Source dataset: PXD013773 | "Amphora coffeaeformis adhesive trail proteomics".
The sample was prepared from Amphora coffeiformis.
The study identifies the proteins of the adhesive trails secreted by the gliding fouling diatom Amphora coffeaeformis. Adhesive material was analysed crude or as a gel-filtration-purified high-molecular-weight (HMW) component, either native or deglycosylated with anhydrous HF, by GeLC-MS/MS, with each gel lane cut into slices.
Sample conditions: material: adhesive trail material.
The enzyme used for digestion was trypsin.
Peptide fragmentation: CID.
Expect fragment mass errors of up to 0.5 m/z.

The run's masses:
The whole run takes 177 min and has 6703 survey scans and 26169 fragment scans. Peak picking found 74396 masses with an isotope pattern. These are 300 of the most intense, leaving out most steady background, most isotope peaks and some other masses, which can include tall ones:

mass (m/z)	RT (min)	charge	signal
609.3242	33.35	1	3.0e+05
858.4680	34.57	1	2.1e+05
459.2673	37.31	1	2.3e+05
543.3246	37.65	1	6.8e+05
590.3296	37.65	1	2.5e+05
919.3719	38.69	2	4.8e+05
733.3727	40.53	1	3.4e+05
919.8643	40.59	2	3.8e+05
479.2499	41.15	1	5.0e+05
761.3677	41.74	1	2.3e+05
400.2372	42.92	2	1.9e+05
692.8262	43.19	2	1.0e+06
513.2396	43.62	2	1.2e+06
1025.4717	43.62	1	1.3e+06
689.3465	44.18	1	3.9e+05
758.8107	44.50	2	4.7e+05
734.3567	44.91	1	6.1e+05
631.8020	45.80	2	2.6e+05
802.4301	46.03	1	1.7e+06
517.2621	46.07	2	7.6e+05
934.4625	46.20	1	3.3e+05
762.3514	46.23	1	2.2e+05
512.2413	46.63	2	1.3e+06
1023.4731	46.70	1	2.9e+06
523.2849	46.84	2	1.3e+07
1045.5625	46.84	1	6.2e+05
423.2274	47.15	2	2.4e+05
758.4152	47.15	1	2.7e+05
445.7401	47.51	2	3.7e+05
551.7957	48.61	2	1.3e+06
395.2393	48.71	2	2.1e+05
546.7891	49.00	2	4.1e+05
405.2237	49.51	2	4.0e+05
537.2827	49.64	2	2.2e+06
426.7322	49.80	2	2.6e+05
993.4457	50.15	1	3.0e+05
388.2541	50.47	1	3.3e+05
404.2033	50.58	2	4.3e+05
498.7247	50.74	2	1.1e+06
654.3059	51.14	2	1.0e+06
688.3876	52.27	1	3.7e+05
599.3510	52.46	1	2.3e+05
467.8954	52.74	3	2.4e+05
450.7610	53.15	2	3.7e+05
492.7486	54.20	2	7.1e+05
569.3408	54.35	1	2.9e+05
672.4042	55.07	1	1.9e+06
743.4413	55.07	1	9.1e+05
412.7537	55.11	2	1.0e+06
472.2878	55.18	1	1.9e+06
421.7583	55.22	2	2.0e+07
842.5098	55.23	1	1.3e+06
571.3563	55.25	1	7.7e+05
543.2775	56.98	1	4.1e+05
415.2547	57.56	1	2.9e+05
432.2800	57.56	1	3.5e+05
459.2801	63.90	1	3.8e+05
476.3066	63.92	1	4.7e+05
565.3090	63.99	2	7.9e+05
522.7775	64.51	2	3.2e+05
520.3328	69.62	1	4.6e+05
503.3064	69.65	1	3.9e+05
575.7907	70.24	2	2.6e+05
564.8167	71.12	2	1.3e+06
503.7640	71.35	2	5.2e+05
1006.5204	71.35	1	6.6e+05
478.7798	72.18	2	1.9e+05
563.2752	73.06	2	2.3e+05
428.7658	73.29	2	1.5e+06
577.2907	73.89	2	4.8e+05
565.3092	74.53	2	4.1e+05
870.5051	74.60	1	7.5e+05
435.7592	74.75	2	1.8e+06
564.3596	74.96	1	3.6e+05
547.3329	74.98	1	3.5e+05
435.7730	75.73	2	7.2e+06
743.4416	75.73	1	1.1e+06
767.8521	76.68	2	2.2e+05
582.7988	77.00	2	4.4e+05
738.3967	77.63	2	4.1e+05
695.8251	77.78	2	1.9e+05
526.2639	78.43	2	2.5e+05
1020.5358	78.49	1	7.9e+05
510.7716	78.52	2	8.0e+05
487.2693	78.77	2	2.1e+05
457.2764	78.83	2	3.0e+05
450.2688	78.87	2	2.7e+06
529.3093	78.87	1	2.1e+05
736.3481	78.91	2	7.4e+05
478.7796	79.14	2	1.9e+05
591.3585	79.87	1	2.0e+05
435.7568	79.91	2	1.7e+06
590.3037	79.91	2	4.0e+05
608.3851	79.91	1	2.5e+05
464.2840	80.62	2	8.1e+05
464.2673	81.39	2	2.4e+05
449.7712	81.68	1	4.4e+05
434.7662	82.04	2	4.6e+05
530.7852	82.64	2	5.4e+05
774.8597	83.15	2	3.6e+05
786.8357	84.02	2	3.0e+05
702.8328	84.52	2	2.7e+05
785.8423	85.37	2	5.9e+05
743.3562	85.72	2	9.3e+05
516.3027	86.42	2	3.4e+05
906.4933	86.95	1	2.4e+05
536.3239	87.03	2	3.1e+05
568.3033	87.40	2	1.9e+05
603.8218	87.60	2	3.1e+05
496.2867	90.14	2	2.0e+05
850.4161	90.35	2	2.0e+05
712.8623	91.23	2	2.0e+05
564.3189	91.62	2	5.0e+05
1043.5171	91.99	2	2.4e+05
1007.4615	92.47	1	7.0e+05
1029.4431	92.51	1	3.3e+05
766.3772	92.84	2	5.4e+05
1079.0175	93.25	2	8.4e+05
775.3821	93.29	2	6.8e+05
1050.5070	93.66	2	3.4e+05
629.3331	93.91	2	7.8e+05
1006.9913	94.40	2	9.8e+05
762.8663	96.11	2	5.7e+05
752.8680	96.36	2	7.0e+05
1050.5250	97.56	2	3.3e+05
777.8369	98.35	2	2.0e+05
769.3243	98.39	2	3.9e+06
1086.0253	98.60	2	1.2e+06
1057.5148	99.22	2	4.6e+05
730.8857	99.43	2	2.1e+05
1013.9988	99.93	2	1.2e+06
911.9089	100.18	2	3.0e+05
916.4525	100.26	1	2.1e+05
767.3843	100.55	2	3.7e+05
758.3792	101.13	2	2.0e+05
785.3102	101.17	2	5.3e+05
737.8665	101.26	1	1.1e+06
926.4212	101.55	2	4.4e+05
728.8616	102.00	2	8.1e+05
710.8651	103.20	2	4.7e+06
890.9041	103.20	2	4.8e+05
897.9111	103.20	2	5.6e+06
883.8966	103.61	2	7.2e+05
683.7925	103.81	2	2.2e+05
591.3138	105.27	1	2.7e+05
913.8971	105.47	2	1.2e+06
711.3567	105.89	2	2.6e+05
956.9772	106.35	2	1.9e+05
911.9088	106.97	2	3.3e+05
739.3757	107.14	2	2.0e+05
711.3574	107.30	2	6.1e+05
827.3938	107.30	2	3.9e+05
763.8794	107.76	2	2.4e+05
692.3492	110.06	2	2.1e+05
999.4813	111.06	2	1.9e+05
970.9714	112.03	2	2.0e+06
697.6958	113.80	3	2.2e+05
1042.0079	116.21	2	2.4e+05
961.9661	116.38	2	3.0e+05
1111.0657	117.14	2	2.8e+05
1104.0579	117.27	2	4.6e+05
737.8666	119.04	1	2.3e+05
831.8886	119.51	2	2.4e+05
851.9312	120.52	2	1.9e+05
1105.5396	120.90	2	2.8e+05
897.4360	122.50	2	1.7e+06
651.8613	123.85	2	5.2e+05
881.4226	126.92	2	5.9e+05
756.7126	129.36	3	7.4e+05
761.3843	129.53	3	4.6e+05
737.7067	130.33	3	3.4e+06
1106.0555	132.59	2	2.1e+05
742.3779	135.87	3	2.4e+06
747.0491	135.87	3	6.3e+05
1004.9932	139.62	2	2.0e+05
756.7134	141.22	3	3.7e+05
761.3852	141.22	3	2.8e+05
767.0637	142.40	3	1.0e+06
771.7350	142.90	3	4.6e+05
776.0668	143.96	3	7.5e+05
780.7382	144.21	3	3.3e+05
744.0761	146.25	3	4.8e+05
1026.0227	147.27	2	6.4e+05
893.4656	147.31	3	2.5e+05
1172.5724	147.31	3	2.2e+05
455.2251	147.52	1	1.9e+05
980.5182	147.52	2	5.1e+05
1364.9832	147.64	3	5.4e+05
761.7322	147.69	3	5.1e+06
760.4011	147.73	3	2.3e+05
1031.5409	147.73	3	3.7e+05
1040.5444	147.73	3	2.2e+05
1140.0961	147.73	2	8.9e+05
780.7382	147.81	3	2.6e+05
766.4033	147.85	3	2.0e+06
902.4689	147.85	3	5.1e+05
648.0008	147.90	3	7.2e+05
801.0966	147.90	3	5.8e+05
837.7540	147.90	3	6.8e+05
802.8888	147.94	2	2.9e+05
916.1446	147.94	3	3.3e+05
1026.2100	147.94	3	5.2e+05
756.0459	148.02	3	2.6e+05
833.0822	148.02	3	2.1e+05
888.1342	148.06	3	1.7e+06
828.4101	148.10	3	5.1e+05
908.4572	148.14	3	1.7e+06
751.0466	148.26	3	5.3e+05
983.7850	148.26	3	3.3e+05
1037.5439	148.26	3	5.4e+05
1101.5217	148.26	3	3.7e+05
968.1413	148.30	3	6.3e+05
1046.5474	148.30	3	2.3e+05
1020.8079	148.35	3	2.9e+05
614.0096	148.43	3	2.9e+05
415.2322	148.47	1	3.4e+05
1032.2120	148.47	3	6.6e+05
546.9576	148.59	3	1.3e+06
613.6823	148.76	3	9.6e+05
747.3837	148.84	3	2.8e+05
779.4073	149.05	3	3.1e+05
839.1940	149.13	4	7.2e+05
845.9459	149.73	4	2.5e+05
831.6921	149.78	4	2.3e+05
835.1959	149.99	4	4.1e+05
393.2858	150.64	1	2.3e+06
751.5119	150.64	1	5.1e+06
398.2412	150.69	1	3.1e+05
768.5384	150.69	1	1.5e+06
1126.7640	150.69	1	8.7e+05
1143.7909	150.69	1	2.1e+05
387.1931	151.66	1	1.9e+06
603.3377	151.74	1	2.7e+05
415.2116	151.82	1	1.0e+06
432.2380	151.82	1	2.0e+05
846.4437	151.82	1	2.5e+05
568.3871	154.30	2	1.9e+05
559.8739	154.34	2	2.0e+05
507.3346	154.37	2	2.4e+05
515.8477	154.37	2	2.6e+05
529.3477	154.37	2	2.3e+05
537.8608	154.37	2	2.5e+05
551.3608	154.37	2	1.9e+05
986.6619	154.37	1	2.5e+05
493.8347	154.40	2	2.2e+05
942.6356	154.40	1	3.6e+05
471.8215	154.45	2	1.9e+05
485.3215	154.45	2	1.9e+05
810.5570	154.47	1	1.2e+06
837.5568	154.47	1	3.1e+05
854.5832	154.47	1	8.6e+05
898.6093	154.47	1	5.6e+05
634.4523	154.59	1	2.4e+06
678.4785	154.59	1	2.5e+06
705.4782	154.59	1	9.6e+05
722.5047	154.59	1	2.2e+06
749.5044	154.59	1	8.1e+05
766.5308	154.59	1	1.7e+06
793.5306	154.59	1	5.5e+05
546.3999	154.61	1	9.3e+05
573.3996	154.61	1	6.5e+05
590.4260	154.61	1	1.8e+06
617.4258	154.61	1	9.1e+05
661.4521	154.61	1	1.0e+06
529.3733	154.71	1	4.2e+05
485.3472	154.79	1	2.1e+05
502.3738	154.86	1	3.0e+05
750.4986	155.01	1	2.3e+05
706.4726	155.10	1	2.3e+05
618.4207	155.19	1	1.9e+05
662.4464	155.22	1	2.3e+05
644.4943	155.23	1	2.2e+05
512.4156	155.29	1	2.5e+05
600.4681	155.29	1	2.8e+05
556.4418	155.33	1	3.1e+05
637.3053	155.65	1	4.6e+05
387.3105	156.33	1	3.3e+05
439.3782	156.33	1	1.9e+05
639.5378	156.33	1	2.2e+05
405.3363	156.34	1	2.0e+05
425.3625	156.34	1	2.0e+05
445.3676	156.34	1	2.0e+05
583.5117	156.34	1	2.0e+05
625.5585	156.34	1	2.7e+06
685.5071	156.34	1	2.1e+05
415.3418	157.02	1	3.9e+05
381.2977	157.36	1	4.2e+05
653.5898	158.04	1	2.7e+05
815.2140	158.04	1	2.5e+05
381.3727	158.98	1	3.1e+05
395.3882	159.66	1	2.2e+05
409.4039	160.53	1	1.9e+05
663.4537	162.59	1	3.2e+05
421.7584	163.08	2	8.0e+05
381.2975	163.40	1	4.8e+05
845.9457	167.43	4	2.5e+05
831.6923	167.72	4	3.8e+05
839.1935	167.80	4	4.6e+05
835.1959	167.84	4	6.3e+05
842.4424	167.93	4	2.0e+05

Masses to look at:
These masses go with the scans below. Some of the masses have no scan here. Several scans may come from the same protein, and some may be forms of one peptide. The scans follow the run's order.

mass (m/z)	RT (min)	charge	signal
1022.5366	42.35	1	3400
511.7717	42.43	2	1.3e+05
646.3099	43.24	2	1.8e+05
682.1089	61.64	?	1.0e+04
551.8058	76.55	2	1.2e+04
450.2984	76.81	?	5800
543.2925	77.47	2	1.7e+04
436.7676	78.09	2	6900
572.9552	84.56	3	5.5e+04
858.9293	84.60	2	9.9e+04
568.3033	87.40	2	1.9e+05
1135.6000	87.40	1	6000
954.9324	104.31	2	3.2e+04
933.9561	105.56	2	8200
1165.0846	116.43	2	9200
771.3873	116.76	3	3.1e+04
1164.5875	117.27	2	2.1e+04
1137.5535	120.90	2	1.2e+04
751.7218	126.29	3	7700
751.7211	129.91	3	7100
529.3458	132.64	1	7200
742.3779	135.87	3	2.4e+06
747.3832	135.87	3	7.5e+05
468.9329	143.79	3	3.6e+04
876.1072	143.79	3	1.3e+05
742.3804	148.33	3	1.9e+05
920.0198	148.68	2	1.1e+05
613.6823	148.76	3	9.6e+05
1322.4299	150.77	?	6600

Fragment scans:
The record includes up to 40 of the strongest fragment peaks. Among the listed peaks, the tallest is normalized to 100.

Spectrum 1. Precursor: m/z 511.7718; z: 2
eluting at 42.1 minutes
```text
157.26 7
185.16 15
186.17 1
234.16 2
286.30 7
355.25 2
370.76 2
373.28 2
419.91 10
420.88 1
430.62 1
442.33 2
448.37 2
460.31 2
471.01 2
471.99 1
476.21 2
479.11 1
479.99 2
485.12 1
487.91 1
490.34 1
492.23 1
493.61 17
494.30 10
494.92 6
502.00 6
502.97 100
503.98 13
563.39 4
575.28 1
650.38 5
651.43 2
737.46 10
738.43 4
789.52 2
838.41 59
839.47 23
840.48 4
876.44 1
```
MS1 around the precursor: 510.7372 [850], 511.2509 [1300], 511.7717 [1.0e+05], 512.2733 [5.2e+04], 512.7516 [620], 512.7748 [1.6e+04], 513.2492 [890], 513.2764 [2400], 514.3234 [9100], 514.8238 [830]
Assigned peaks:
ion	m/z
y4	448.37
y5 +D	563.39
y6 +S	650.38
y7 +S	737.46
y8 +T	838.41
y8(2+)	419.91
b2 +AI	185.16
b3 +T	286.30
b5 +SS	460.31
a2	157.26
p-18(2+)	502.97
y6+i	651.43
y7+i	738.43
y8+i	839.47
Plausible peptides: {"AITSSDTLSK": "99%"}
Source protein: VWFD domain-containing protein (A0A516EZ61)

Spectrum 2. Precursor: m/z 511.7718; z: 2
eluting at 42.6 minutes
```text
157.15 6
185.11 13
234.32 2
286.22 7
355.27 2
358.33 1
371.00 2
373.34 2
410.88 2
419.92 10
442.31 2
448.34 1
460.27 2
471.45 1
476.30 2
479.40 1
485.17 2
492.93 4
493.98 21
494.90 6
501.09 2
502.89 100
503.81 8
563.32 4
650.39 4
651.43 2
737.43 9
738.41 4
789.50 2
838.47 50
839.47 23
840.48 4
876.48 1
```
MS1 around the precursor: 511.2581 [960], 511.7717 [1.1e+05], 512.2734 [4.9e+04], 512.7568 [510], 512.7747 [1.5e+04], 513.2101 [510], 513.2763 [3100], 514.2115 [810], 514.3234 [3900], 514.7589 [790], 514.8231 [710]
The same precursor as scan 1 and at about the same time. The peaks in common include scan 1's b3, b5, y4, y5, y6, y7, y8 and y8(2+).
Assigned peaks:
ion	m/z
y2 +SK	234.32
y4 +TL	448.34
y5 +D	563.32
y6 +S	650.39
y7 +S	737.43
y8 +T	838.47
y8(2+)	419.92
b2 +AI	185.11
b3 +T	286.22
b5 +SS	460.27
b8 +DTL	789.50
b9 +S	876.48
b4-18	355.27
b5-18	442.31
a2	157.15
p-18(2+)	502.89
y6+i	651.43
y7+i	738.41
y8+i	839.47
Plausible peptides: {"AITSSDTLSK": "99%"}
Source protein: VWFD domain-containing protein (A0A516EZ61)

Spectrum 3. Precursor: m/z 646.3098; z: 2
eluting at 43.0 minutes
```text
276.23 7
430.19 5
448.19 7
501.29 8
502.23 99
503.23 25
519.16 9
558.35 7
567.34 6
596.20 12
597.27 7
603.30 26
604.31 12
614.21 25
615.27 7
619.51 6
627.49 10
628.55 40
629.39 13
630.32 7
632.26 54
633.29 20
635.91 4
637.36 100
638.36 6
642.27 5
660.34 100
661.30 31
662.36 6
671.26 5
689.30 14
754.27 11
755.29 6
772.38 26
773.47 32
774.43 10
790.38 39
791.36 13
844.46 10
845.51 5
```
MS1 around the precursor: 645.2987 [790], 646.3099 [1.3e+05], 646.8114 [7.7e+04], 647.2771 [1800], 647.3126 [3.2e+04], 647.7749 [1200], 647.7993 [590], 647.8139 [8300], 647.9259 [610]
Assigned peaks:
ion	m/z
y2 +TR	276.23
y4 +PE	502.23
y5 +T	603.30
y6 +G	660.34
y7 +L	773.47
y8 +A	844.46
y11(2+) +SSD	567.34
b5	448.19
b6 +A	519.16
b7 +L	632.26
b8 +G	689.30
b9 +T	790.38
y6-18	642.27
b5-18	430.19
b6-18	501.29
b7-18	614.21
b8-18	671.26
b9-18	772.38
p-18(2+)	637.36
y4+i	503.23
y5+i	604.31
b7+i	633.29
y6+i	661.30
y7+i	774.43
b9+i	791.36
y8+i	845.51
Plausible peptides: {"ASSSDALGTPETR": "99%"}
Source protein: VWFD domain-containing protein (A0A516EZ61)

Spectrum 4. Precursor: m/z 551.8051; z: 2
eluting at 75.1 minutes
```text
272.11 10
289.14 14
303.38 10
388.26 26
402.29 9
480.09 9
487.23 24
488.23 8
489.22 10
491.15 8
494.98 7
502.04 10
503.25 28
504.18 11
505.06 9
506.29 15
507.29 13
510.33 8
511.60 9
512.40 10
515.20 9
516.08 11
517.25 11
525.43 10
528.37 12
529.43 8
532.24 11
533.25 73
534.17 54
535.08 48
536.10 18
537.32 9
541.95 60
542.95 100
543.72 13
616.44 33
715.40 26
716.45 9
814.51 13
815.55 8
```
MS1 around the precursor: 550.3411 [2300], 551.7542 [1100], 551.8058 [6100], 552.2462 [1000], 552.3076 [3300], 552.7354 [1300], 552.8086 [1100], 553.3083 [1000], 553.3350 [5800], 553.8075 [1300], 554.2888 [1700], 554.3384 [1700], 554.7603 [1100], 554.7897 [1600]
Assigned peaks:
ion	m/z
y2 +QR	303.38
y3 +V	402.29
y4 +T	503.25
y5 +L	616.44
y6 +V	715.40
y7 +V	814.51
b2 +C[Carbamidomethyl]Q	289.14
b3 +V	388.26
b4 +V	487.23
b2-17	272.11
p-18(2+)	542.95
b4+i	488.23
y4+i	504.18
y6+i	716.45
y7+i	815.55
Plausible peptides: {"C[Carbamidomethyl]QVVLTVQR": "99%"}
Source protein: VWFD domain-containing protein (A0A516EZ61)

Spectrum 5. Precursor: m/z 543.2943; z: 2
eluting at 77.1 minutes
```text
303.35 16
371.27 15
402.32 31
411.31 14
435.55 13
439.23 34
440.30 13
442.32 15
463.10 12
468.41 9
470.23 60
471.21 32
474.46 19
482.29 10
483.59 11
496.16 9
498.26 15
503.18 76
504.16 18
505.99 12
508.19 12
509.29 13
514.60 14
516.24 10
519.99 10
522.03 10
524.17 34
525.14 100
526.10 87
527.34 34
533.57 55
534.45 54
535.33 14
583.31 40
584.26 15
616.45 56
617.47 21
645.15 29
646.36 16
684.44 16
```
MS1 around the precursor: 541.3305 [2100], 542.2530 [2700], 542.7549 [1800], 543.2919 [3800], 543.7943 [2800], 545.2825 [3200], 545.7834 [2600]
Against scan 4, the neutral mass is about 17.02 Da lighter. The peaks in common include that scan's y2, y3, y4 and y5. Shifted by that mass: scan 4's b3 to 371.27, b4 to 470.23.
Assigned peaks:
ion	m/z
y2 +QR	303.35
y3 +V	402.32
y4 +T	503.18
y5 +L	616.45
b3 +C[Carbamidomethyl]Q[Ammonia-loss]V	371.27
b4 +V	470.23
b5 +L	583.31
b6 +T	684.44
y4+i	504.16
b5+i	584.26
y5+i	617.47
Plausible peptides: {"C[Carbamidomethyl]Q[Ammonia-loss]VVLTVQR": "55%"}
Source protein: VWFD domain-containing protein (A0A516EZ61), if the peptide is right

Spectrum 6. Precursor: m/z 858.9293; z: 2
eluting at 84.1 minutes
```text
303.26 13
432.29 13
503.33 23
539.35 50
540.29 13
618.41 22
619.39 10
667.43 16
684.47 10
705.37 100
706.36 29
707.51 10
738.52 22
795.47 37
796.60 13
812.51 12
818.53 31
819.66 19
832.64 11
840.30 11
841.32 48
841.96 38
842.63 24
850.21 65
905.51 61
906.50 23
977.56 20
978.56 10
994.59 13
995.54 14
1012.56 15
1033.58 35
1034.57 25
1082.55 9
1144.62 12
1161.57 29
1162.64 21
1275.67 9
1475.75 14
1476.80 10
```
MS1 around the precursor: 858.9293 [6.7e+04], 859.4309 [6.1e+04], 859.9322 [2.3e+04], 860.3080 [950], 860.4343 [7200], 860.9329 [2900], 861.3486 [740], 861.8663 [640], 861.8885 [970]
Assigned peaks:
ion	m/z
y2 +QR	303.26
y3 +E	432.29
y4 +A	503.33
y5 +D	618.41
y6 +S	705.37
y7 +I	818.53
y8 +S	905.51
y9 +Q	1033.58
y10 +Q	1161.57
y13 +SNL	1475.75
y13(2+)	738.52
b6	684.47
b7 +Q	812.51
b9 +SI	1012.56
y10-17	1144.62
b5-17	539.35
b6-17	667.43
b9-18	994.59
b9-17	995.54
b10-17	1082.55
p-18(2+)	850.21
b5-17+i	540.29
y5+i	619.39
y6+i	706.36
y7+i	819.66
y8+i	906.50
y9+i	1034.57
y10+i	1162.64
y13+i	1476.80
Plausible peptides: {"QISNLQQSISDAEQR": "99%"}
Source protein: Keratin, type II cytoskeletal 1 (KRT1, P04264, Homo sapiens) (or a close relative), a common contaminant

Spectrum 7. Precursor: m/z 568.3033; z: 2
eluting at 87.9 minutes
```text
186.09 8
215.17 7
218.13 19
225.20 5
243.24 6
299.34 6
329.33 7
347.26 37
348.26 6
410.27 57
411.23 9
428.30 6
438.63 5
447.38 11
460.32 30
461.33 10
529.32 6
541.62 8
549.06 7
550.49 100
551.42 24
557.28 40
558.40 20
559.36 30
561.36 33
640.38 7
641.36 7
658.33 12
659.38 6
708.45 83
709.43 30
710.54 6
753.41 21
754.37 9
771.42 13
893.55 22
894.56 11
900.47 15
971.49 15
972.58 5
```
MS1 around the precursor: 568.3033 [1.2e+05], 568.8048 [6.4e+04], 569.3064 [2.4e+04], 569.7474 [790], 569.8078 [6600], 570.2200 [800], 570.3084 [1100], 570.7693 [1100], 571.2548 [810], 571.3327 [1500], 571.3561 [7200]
Assigned peaks:
ion	m/z
y2 +AK	218.13
y3 +E	347.26
y4 +I	460.32
y5 +T	561.36
y6 +F	708.45
y8 +GQ	893.55
y8(2+)	447.38
b2 +EL	243.24
b4 +GQ	428.30
y3-18	329.33
b2-18	225.20
b4-18	410.27
b5-18	557.28
b6-18	658.33
b7-18	771.42
b8-18	900.47
b9-18	971.49
a2	215.17
p-18(2+)	559.36
y4+i	461.33
y6+i	709.43
y8+i	894.56
Plausible peptides: {"ELGQFTIEAK": "99%"}
Source protein: VWFD domain-containing protein (A0A516EZ61)

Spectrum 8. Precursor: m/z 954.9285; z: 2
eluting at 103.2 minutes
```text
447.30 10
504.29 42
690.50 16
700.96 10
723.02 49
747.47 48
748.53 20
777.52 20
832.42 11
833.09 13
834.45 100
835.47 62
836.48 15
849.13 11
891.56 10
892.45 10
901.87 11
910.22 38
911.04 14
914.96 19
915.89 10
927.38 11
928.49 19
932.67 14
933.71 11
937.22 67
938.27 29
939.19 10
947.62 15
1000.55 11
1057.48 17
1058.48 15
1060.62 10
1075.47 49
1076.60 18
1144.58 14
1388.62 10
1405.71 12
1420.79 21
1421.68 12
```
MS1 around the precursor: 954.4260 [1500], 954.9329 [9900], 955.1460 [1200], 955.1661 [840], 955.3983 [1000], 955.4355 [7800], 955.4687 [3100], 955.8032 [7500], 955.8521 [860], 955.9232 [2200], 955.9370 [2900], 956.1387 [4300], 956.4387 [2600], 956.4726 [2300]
Assigned peaks: none
Plausible peptides: unknown

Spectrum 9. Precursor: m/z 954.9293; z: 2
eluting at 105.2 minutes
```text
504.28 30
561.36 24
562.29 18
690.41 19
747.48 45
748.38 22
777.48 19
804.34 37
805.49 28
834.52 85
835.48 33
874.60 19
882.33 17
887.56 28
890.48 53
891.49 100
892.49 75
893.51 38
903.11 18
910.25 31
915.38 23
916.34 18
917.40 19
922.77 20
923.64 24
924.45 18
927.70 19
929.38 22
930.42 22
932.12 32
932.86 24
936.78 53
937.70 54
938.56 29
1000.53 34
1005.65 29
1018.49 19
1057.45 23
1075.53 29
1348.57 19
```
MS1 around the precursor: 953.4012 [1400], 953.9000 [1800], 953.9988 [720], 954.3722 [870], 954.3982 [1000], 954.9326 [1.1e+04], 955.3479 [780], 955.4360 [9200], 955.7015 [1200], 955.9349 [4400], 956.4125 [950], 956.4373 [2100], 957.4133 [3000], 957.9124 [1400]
Assigned peaks:
ion	m/z
y5	504.28
y6 +W	690.41
y7 +G	747.48
y8 +S	834.52
b7	890.48
b9 +GQ	1075.53
b8-18	929.38
b9-18	1057.45
y7+i	748.38
y8+i	835.48
Plausible peptides: {"[Carbamidomethyl]-IGAWEEFGQSGWGQDGK": "20%", "IGAWEEFGQSGWGQD[Carbamidomethyl]GK": "15%"}
Source protein: Carbohydrate sulfotransferase (ACOF00016_LOCUS14558, A0A7S3PBZ5), if the peptide is right

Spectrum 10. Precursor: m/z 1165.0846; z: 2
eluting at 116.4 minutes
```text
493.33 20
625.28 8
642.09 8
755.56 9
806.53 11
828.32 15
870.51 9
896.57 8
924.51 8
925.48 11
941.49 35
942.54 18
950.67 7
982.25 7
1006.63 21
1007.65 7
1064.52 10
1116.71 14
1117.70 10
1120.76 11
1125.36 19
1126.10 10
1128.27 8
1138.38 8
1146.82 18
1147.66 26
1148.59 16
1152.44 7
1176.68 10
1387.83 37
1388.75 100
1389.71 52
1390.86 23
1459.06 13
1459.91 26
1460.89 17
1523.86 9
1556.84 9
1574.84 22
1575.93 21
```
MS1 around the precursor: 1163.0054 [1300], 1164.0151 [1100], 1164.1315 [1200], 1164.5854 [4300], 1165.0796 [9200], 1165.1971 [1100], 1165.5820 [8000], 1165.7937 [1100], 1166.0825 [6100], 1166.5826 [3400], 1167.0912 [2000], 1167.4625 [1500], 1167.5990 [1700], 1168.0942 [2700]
Assigned peaks:
ion	m/z
y5	493.33
y8 +EAI	806.53
y10 +SI	1006.63
y12 +GL	1176.68
y14 +PN[Deamidated]	1388.75
y15 +A	1459.91
y16 +D	1574.84
b7	755.56
b8 +D	870.51
b9 +A	941.49
b15	1523.86
y16-18	1556.84
y22-18(2+)	1120.76
b6-17	625.28
b9-17	924.51
b9+i	942.54
y10+i	1007.65
y14+i	1389.71
y15+i	1460.89
y16+i	1575.93
Plausible peptides: {"AIDLNDIDAPN[Deamidated]GLSIEAISSSGR": "80%"}
Source protein: VWFD domain-containing protein (A0A516EZ61), if the peptide is right

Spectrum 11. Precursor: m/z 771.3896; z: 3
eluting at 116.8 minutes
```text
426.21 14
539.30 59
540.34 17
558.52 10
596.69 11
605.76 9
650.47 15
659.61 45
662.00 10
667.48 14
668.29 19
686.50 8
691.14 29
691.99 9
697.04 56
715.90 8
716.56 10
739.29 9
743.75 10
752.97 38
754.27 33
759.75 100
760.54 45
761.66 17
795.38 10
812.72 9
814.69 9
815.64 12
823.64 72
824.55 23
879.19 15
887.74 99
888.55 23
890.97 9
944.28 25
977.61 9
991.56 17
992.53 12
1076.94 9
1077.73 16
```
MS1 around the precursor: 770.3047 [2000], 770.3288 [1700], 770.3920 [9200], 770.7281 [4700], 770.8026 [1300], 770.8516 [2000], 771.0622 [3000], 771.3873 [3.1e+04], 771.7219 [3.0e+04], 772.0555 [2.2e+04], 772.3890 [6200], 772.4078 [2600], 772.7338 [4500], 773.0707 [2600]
Assigned peaks:
ion	m/z
y10(2+)	558.52
y12(2+) +SD	659.61
y13(2+) +I	715.90
y14(2+) +S	759.75
y15(2+) +Q	823.64
y16(2+) +Q	887.74
y17(2+) +L	944.28
b4	426.21
b5 +L	539.30
b6 +Q	667.48
b7 +Q	795.38
b18(2+)	991.56
b9-18	977.61
b14-18(2+)	754.27
y12-18(2+) or b6-17	650.47
b5+i	540.34
Plausible peptides: {"QISN[Ammonia-loss]LQQSISDAEQRGENALK": "15%", "QISNLQ[Ammonia-loss]QSISDAEQRGENALK": "15%", "Q[Ammonia-loss]ISNLQQSISDAEQRGENALK": "5%"}
Source protein: Keratin, type II cytoskeletal 1 (KRT1, P04264, Homo sapiens) (or a close relative), a common contaminant, if the peptide is right

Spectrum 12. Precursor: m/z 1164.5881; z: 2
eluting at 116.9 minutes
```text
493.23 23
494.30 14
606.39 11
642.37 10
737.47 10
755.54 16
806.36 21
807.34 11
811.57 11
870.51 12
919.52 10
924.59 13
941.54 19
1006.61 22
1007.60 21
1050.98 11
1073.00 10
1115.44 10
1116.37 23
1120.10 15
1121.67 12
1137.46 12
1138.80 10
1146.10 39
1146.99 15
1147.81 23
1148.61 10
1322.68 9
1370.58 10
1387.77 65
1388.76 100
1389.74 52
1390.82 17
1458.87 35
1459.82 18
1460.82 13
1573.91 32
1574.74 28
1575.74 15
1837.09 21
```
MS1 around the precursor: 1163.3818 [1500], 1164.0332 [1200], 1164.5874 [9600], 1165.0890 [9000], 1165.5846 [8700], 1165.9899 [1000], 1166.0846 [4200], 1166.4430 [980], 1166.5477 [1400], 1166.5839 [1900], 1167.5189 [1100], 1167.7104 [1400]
Assigned peaks:
ion	m/z
y5	493.23
y6 +I	606.39
y8 +EA	806.36
y9 +I	919.52
y10 +S	1006.61
y14	1387.77
y15 +A	1458.87
y16 +D	1573.91
b6	642.37
b7 +I	755.54
b8 +D	870.51
b9 +A	941.54
b13	1322.68
b7-18	737.47
b9-17	924.59
y8+i	807.34
y15+i	1459.82
y16+i	1574.74
Plausible peptides: {"AIDLNDIDAPNGLSIEAISSSGR": "99%"}
Source protein: VWFD domain-containing protein (A0A516EZ61)

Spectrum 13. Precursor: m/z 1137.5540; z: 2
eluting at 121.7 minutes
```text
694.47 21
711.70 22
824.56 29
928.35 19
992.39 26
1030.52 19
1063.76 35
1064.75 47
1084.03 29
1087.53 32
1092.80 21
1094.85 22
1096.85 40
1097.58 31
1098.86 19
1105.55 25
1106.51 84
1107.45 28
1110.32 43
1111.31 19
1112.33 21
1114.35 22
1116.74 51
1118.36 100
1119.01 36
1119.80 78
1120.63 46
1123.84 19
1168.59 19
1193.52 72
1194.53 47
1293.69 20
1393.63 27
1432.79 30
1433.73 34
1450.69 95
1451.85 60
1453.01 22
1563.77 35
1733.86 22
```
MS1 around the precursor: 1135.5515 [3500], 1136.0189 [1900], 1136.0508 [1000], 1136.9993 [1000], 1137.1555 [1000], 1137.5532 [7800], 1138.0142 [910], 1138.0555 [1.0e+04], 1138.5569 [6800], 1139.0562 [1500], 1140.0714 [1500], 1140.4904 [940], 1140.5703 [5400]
Assigned peaks:
ion	m/z
y9	1106.51
y10 +S	1193.52
y12 +TV	1393.63
y13 +G	1450.69
y14 +L	1563.77
y16 +GL	1733.86
y19(2+) +NVI	1030.52
b7	711.70
b8 +L	824.56
b7-17	694.47
b11-18	1063.76
b11-17	1064.75
y9+i	1107.45
y10+i	1194.53
y13+i	1451.85
Plausible peptides: {"ITNVIGLLGTVSDSM[Oxidation]SDNFM[Oxidation]K": "90%"}
Source protein: VWFD domain-containing protein (A0A516EZ61)

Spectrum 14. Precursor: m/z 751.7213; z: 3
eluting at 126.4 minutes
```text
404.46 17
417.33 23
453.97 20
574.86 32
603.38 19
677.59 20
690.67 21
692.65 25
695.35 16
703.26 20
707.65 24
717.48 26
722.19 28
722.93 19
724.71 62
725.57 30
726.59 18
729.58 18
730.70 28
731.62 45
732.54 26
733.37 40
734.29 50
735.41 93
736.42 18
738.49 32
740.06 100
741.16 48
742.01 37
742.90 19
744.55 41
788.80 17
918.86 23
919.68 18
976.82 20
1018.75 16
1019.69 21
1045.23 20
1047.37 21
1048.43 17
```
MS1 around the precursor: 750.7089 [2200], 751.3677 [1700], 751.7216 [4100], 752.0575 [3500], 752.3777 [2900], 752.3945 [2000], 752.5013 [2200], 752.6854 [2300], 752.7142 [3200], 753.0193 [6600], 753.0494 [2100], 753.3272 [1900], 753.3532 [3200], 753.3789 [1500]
Assigned peaks: none
Plausible peptides: unidentified

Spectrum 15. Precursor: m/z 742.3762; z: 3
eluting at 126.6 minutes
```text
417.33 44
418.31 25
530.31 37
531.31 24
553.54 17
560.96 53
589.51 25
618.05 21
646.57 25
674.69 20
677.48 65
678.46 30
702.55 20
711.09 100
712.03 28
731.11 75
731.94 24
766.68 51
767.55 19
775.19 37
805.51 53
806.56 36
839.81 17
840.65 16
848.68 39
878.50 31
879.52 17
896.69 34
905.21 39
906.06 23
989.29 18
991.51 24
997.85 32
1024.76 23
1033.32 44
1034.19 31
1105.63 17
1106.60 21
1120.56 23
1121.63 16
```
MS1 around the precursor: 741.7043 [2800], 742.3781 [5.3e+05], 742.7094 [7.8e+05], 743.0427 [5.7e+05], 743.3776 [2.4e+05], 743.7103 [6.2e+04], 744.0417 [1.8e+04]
Assigned peaks:
ion	m/z
y3 +NQR	417.33
y6 +TAW	775.19
y10(2+)	646.57
y12(2+) +QI	766.68
b15(2+)	905.21
Plausible peptides: {"LEGH[Carbamidomethyl]KAQIQTTWTAWNQR": "15%", "LE[Carbamidomethyl]GHKAQIQTTWTAWNQR": "5%", "[Carbamidomethyl]-LEGHKAQIQTTWTAWNQR": "5%", "LEGHK[Carbamidomethyl]AQIQTTWTAWNQR": "5%"}
Source protein: Biogenesis of lysosome-related organelles complex 1 subunit 5 (ACOF00016_LOCUS12091, A0A7S3P9J1), if the peptide is right

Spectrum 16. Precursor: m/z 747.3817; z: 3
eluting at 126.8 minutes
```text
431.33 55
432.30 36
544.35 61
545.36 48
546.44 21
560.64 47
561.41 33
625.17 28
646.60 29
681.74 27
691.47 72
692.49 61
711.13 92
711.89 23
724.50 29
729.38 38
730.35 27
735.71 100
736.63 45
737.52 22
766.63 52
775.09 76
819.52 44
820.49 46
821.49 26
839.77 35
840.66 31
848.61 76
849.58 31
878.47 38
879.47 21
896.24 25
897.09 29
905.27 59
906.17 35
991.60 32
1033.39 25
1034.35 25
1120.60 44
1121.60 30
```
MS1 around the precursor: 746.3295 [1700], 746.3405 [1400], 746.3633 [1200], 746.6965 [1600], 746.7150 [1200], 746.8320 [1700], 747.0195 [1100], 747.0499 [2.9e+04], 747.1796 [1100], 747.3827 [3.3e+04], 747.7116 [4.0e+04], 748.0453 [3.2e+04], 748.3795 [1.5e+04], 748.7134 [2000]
Assigned peaks:
ion	m/z
y15(2+)	819.52
b12(2+)	646.60
b17(2+)	905.27
b17-18(2+)	896.24
y8 or b16(2+)	848.61
Plausible peptides: {"RGSTNSNFRASLTSTN[Deamidated]LEGVK": "45%", "RGSTNSN[Deamidated]FRASLTSTNLEGVK": "5%"}
Source protein: DUF6824 domain-containing protein (ACOF00016_LOCUS6299, A0A7S3L385), if the peptide is right

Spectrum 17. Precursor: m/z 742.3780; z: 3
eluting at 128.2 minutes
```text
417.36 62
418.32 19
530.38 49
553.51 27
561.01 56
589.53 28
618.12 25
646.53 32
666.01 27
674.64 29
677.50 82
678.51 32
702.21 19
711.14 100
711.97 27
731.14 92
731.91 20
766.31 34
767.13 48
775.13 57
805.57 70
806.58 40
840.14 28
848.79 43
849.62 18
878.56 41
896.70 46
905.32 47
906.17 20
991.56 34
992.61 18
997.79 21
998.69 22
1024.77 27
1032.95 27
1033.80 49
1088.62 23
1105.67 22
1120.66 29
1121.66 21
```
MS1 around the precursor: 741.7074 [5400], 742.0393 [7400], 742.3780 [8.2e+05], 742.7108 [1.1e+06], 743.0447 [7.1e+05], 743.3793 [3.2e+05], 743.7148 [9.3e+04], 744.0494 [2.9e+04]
Assigned peaks:
ion	m/z
y3 +NQR	417.36
y5 +AW	674.64
y10(2+)	646.53
y12(2+) +QI	767.13
b15(2+)	905.32
y3+i	418.32
Plausible peptides: {"LEGH[Carbamidomethyl]KAQIQTTWTAWNQR": "15%", "[Carbamidomethyl]-LEGHKAQIQTTWTAWNQR": "10%", "LE[Carbamidomethyl]GHKAQIQTTWTAWNQR": "5%", "LEGHK[Carbamidomethyl]AQIQTTWTAWNQR": "5%"}
Source protein: Biogenesis of lysosome-related organelles complex 1 subunit 5 (ACOF00016_LOCUS12091, A0A7S3P9J1), if the peptide is right

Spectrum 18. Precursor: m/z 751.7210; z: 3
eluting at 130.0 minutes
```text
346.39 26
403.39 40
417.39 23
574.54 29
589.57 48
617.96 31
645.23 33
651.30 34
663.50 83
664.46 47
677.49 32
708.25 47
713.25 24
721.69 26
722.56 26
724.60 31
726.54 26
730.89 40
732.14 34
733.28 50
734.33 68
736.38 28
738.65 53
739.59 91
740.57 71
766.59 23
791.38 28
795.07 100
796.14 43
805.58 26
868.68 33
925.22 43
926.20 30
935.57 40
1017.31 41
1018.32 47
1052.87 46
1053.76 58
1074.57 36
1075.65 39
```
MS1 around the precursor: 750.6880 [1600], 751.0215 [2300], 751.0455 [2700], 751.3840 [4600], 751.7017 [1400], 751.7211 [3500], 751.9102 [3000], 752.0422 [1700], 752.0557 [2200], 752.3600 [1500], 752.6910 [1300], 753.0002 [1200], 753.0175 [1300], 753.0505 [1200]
Assigned peaks: none
Plausible peptides: unidentified

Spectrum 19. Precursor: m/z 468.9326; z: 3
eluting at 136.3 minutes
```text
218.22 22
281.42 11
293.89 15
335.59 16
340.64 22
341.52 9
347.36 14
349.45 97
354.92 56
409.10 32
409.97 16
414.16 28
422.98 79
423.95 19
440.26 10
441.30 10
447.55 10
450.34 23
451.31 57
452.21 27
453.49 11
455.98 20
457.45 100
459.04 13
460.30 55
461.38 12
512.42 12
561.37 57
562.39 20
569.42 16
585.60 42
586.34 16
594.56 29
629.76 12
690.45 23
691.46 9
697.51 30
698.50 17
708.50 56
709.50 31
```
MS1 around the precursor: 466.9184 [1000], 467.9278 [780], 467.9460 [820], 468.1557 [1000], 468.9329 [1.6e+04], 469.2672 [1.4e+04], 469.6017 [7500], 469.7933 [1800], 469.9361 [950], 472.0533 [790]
Compared with scan 7, this peptide measures about 269.18 Da heavier. Recurring here: scan 7's y2, y3, y4, y5, y6 and y8(2+). Moved by the same mass: that scan's b2 to 512.42 (b4 here), b4 to 697.51 (b6 here).
Assigned peaks:
ion	m/z
y2 +AK	218.22
y3 +E	347.36
y4 +I	460.30
y5 +T	561.37
y5(2+)	281.42
y6 +F	708.50
y6(2+)	354.92
y8(2+) +GQ	447.55
b4	512.42
b5 +G	569.42
b6 +Q	697.51
b6(2+)	349.45
b7(2+) +F	422.98
b10(2+) +TIE	594.56
b10-18(2+)	585.60
y4+i	461.38
y5+i	562.39
b6+i	698.50
y6+i	709.50
Plausible peptides: {"LRELGQFTIEAK": "99%"}
Source protein: VWFD domain-containing protein (A0A516EZ61)

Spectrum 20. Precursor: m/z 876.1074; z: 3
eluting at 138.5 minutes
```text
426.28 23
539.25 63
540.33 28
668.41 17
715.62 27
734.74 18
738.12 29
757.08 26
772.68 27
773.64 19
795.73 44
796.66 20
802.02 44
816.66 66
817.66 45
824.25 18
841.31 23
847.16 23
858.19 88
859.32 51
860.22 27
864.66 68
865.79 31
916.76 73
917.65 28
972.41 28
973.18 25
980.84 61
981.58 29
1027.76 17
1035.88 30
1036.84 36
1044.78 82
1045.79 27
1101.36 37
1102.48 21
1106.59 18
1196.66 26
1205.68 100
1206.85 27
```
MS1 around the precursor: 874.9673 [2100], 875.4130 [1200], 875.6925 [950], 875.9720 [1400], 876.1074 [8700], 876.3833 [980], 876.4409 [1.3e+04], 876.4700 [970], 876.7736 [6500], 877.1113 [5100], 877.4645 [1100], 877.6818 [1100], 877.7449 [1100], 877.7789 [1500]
Assigned peaks:
ion	m/z
y10	1101.36
y13(2+) +AEQ	715.62
y15(2+) +SD	816.66
y17(2+) +SI	916.76
y18(2+) +Q	980.84
y19(2+) +Q[Ammonia-loss]	1035.88
b15(2+)	841.31
b4-17	426.28
y10+i	1102.48
Plausible peptides: {"QISNLQ[Ammonia-loss]QSISDAEQRGENALKDAK": "20%", "QISNLQQ[Ammonia-loss]SISDAEQRGENALKDAK": "10%"}
Source protein: Keratin, type II cytoskeletal 1 (KRT1, P04264, Homo sapiens) (or a close relative), a common contaminant, if the peptide is right

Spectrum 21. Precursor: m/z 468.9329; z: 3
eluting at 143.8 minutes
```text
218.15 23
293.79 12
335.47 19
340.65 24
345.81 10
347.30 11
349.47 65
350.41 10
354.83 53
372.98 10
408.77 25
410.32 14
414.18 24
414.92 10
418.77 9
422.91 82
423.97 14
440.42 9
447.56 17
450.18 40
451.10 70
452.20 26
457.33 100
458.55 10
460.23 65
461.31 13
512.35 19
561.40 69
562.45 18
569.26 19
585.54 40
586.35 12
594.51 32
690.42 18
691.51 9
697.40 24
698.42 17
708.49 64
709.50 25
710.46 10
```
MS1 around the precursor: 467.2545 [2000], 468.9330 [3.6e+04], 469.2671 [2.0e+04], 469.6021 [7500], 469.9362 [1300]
Same precursor as scan 19, but 8 min later. Recurring here: scan 19's b10(2+), y2, y3, y4, y5, y6, y6(2+) and y8(2+).
Assigned peaks:
ion	m/z
y2 +AK	218.15
y3 +E	347.30
y4 +I	460.23
y5 +T	561.40
y6 +F	708.49
y6(2+)	354.83
y7(2+) +Q	418.77
y8(2+) +G	447.56
b4	512.35
b5 +G	569.26
b6 +Q	697.40
b6(2+)	349.47
b7(2+) +F	422.91
b10(2+) +TIE	594.51
b10-18(2+)	585.54
y4+i	461.31
y5+i	562.45
y6+i	709.50
Plausible peptides: {"LRELGQFTIEAK": "99%"}
Source protein: VWFD domain-containing protein (A0A516EZ61)

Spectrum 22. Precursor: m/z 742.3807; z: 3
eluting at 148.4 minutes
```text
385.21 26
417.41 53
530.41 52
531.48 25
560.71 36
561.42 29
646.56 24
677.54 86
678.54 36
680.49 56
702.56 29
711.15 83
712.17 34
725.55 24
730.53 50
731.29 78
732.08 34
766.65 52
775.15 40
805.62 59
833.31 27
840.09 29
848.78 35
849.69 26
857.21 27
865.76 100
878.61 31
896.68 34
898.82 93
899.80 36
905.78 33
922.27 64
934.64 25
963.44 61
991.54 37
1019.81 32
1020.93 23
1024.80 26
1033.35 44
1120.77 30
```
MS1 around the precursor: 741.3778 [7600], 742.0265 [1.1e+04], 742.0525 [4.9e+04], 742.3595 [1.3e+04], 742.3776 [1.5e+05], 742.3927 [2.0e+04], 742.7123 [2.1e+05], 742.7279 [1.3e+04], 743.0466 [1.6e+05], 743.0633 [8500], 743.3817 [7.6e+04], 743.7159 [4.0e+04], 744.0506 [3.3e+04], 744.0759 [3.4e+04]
Assigned peaks:
ion	m/z
y3 +NQR	417.41
y6 +TAW	775.15
y10(2+)	646.56
y16(2+)	963.44
b8	934.64
Plausible peptides: {"LE[Carbamidomethyl]GHKAQIQTTWTAWNQR": "15%", "[Carbamidomethyl]-LEGHKAQIQTTWTAWNQR": "10%", "LEGH[Carbamidomethyl]KAQIQTTWTAWNQR": "10%"}
Source protein: Biogenesis of lysosome-related organelles complex 1 subunit 5 (ACOF00016_LOCUS12091, A0A7S3P9J1), if the peptide is right

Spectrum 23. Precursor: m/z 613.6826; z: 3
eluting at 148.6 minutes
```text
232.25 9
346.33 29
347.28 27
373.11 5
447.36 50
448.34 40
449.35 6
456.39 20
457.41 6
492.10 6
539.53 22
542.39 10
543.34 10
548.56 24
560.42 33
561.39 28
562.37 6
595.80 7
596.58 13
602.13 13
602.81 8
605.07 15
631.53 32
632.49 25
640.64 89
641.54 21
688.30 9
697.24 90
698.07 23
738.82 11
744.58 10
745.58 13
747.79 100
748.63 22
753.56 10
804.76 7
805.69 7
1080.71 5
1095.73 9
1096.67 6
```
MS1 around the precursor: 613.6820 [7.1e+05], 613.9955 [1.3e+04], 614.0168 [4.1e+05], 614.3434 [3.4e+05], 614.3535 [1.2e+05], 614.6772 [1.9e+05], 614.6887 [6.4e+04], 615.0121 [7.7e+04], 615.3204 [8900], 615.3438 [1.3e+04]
Assigned peaks:
ion	m/z
y2 +GR	232.25
y3 +N	346.33
y4 +T	447.36
y5 +L	560.42
y6 +A	631.53
y7 +I	744.58
y7(2+)	373.11
b4	456.39
b9(2+)	492.10
b10 +I	1095.73
b10(2+)	548.56
b11(2+) +I	605.07
b12(2+) +A	640.64
b13(2+) +L	697.24
b14(2+) +T	747.79
b15(2+) +N	804.76
y5-18	542.39
y5-17	543.34
b10-18(2+)	539.53
b13-18(2+)	688.30
b14-18(2+)	738.82
b4+i	457.41
b10+i	1096.67
Plausible peptides: {"KVDLPDNLSIIALTNGR": "99%"}
Source protein: VWFD domain-containing protein (A0A516EZ61)

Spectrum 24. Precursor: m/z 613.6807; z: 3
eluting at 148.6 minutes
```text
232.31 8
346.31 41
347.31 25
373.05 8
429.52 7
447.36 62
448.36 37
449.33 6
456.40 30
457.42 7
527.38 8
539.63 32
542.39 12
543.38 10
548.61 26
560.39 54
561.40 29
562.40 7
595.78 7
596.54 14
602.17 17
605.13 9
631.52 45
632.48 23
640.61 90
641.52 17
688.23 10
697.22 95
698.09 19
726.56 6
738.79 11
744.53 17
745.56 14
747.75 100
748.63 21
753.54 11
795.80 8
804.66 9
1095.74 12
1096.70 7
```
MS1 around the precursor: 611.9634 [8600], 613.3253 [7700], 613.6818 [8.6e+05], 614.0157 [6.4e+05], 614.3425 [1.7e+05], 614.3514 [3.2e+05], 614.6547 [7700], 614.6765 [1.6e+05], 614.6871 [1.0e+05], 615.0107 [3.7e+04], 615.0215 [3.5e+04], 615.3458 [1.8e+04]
Same precursor as scan 23 and at about the same time. Shared peaks include scan 23's b15(2+), y2, y3, y4, y5, y6, y7 and y7(2+).
Assigned peaks:
ion	m/z
y2 +GR	232.31
y3 +N	346.31
y4 +T	447.36
y5 +L	560.39
y6 +A	631.52
y7 +I	744.53
y7(2+)	373.05
y8(2+) +I	429.52
b4	456.40
b10	1095.74
b10(2+)	548.61
b11(2+) +I	605.13
b12(2+) +A	640.61
b13(2+) +L	697.22
b14(2+) +T	747.75
b15(2+) +N	804.66
y5-18	542.39
y7-18	726.56
b10-18(2+)	539.63
b13-18(2+)	688.23
b15-18(2+)	795.80
b4+i	457.42
y6+i	632.48
b10+i	1096.70
Plausible peptides: {"KVDLPDNLSIIALTNGR": "99%"}
Source protein: VWFD domain-containing protein (A0A516EZ61)

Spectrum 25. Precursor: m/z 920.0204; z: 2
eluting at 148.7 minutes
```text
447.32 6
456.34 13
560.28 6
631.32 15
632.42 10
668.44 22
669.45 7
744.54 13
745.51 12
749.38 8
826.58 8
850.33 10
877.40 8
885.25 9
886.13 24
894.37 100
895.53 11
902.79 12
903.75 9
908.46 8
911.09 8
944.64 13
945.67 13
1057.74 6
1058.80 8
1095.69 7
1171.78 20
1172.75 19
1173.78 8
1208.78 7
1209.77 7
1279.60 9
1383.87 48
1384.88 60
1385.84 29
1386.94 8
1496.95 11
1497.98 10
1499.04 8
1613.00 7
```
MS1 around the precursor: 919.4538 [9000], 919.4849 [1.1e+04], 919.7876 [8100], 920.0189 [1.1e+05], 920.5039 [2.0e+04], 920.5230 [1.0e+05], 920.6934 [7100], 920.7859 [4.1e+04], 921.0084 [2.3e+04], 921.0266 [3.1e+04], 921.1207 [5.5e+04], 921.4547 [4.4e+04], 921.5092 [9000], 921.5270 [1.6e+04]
Same neutral mass as scan 23, at another charge and at about the same time. The peaks in common include scan 23's b4, b10, y4, y5, y6 and y7.
Assigned peaks:
ion	m/z
y4	447.32
y5 +L	560.28
y6 +A	631.32
y7 +I	744.54
y9 +SI	944.64
y10 +L	1057.74
y11 +N	1171.78
y13 +PD	1383.87
y14 +L	1496.95
b4	456.34
b6 +PD	668.44
b10	1095.69
b11 +I	1208.78
p-18(2+)	911.09
b6+i	669.45
y11+i	1172.75
b11+i	1209.77
y14+i	1497.98
Plausible peptides: {"KVDLPDNLSIIALTNGR": "99%"}
Source protein: VWFD domain-containing protein (A0A516EZ61)

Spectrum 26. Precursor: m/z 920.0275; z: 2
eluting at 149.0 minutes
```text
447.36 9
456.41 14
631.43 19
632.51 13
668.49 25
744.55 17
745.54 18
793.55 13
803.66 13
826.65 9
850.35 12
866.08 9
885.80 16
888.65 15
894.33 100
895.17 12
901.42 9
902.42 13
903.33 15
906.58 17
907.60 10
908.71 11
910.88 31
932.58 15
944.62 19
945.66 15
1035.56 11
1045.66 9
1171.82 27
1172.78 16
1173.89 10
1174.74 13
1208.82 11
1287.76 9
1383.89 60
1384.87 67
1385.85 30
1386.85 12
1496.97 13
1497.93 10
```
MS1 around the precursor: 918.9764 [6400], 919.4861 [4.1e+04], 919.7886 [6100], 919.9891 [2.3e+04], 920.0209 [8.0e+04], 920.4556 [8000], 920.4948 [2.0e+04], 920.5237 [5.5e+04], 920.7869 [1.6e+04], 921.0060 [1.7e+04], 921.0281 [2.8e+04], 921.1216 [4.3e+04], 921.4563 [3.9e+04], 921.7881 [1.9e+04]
The same precursor as scan 25 and at about the same time. The peaks in common include that scan's b11, y4, y6, y7, y9, y11, y13 and y14.
Assigned peaks:
ion	m/z
y4	447.36
y6 +AL	631.43
y7 +I	744.55
y9 +SI	944.62
y11 +NL	1171.82
y13 +PD	1383.89
y14 +L	1496.97
b4	456.41
b6 +PD	668.49
b11	1208.82
p-18(2+)	910.88
y11+i	1172.78
y14+i	1497.93
Plausible peptides: {"KVDLPDNLSIIALTNGR": "90%"}
Source protein: VWFD domain-containing protein (A0A516EZ61)

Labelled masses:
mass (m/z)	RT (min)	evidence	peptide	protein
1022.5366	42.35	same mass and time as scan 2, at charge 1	AITSSDTLSK	VWFD domain-containing protein (A0A516EZ61)
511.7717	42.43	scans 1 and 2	AITSSDTLSK	VWFD domain-containing protein (A0A516EZ61)
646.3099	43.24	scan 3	ASSSDALGTPETR	VWFD domain-containing protein (A0A516EZ61)
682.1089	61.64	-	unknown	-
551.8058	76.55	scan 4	C[Carbamidomethyl]QVVLTVQR	VWFD domain-containing protein (A0A516EZ61)
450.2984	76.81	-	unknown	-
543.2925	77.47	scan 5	C[Carbamidomethyl]Q[Ammonia-loss]VVLTVQR (uncertain)	VWFD domain-containing protein (A0A516EZ61), if the peptide is right
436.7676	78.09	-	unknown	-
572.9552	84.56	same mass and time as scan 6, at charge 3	QISNLQQSISDAEQR	KRT1 of Homo sapiens (or a close relative), a contaminant
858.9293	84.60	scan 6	QISNLQQSISDAEQR	KRT1 of Homo sapiens (or a close relative), a contaminant
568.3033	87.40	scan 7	ELGQFTIEAK	VWFD domain-containing protein (A0A516EZ61)
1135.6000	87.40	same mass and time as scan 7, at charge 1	ELGQFTIEAK	VWFD domain-containing protein (A0A516EZ61)
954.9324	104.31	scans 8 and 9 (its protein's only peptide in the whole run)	[Carbamidomethyl]-IGAWEEFGQSGWGQDGK (only a guess)	Carbohydrate sulfotransferase (A0A7S3PBZ5), if the peptide is right (rests on one peptide)
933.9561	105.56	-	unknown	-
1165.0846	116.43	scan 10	AIDLNDIDAPN[Deamidated]GLSIEAISSSGR (uncertain)	VWFD domain-containing protein (A0A516EZ61), if the peptide is right
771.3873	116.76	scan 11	QISN[Ammonia-loss]LQQSISDAEQRGENALK (only a guess)	KRT1 of Homo sapiens (or a close relative), a contaminant, if the peptide is right
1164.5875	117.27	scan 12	AIDLNDIDAPNGLSIEAISSSGR	VWFD domain-containing protein (A0A516EZ61)
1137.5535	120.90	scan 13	ITNVIGLLGTVSDSM[Oxidation]SDNFM[Oxidation]K	VWFD domain-containing protein (A0A516EZ61)
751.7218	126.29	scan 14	unknown	-
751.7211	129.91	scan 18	unknown	-
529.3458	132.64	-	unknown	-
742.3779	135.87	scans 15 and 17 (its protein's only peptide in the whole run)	LEGH[Carbamidomethyl]KAQIQTTWTAWNQR (only a guess)	Biogenesis of lysosome-related organelles complex 1 subunit 5 (A0A7S3P9J1), if the peptide is right (rests on one peptide)
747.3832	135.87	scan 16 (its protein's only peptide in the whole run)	RGSTNSNFRASLTSTN[Deamidated]LEGVK (only a guess)	DUF6824 domain-containing protein (A0A7S3L385), if the peptide is right (rests on one peptide)
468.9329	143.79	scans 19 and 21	LRELGQFTIEAK	VWFD domain-containing protein (A0A516EZ61)
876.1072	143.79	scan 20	QISNLQ[Ammonia-loss]QSISDAEQRGENALKDAK (only a guess)	KRT1 of Homo sapiens (or a close relative), a contaminant, if the peptide is right
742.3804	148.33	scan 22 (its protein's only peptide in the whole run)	LE[Carbamidomethyl]GHKAQIQTTWTAWNQR (only a guess)	Biogenesis of lysosome-related organelles complex 1 subunit 5 (A0A7S3P9J1), if the peptide is right (rests on one peptide)
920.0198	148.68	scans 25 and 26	KVDLPDNLSIIALTNGR	VWFD domain-containing protein (A0A516EZ61)
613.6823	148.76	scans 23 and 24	KVDLPDNLSIIALTNGR	VWFD domain-containing protein (A0A516EZ61)
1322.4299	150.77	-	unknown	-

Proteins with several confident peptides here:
- Scans 1, 2, 3, 4, 7, 12, 13, 19, 21, 23, 24, 25 and 26: 8 peptides of VWFD domain-containing protein (A0A516EZ61). These scans cover residues 109-118, 213-229, 279-291, 334-356, 390-401, 411-419 and 761-781 of its 999 residues. Scans 5 and 10 may belong here too.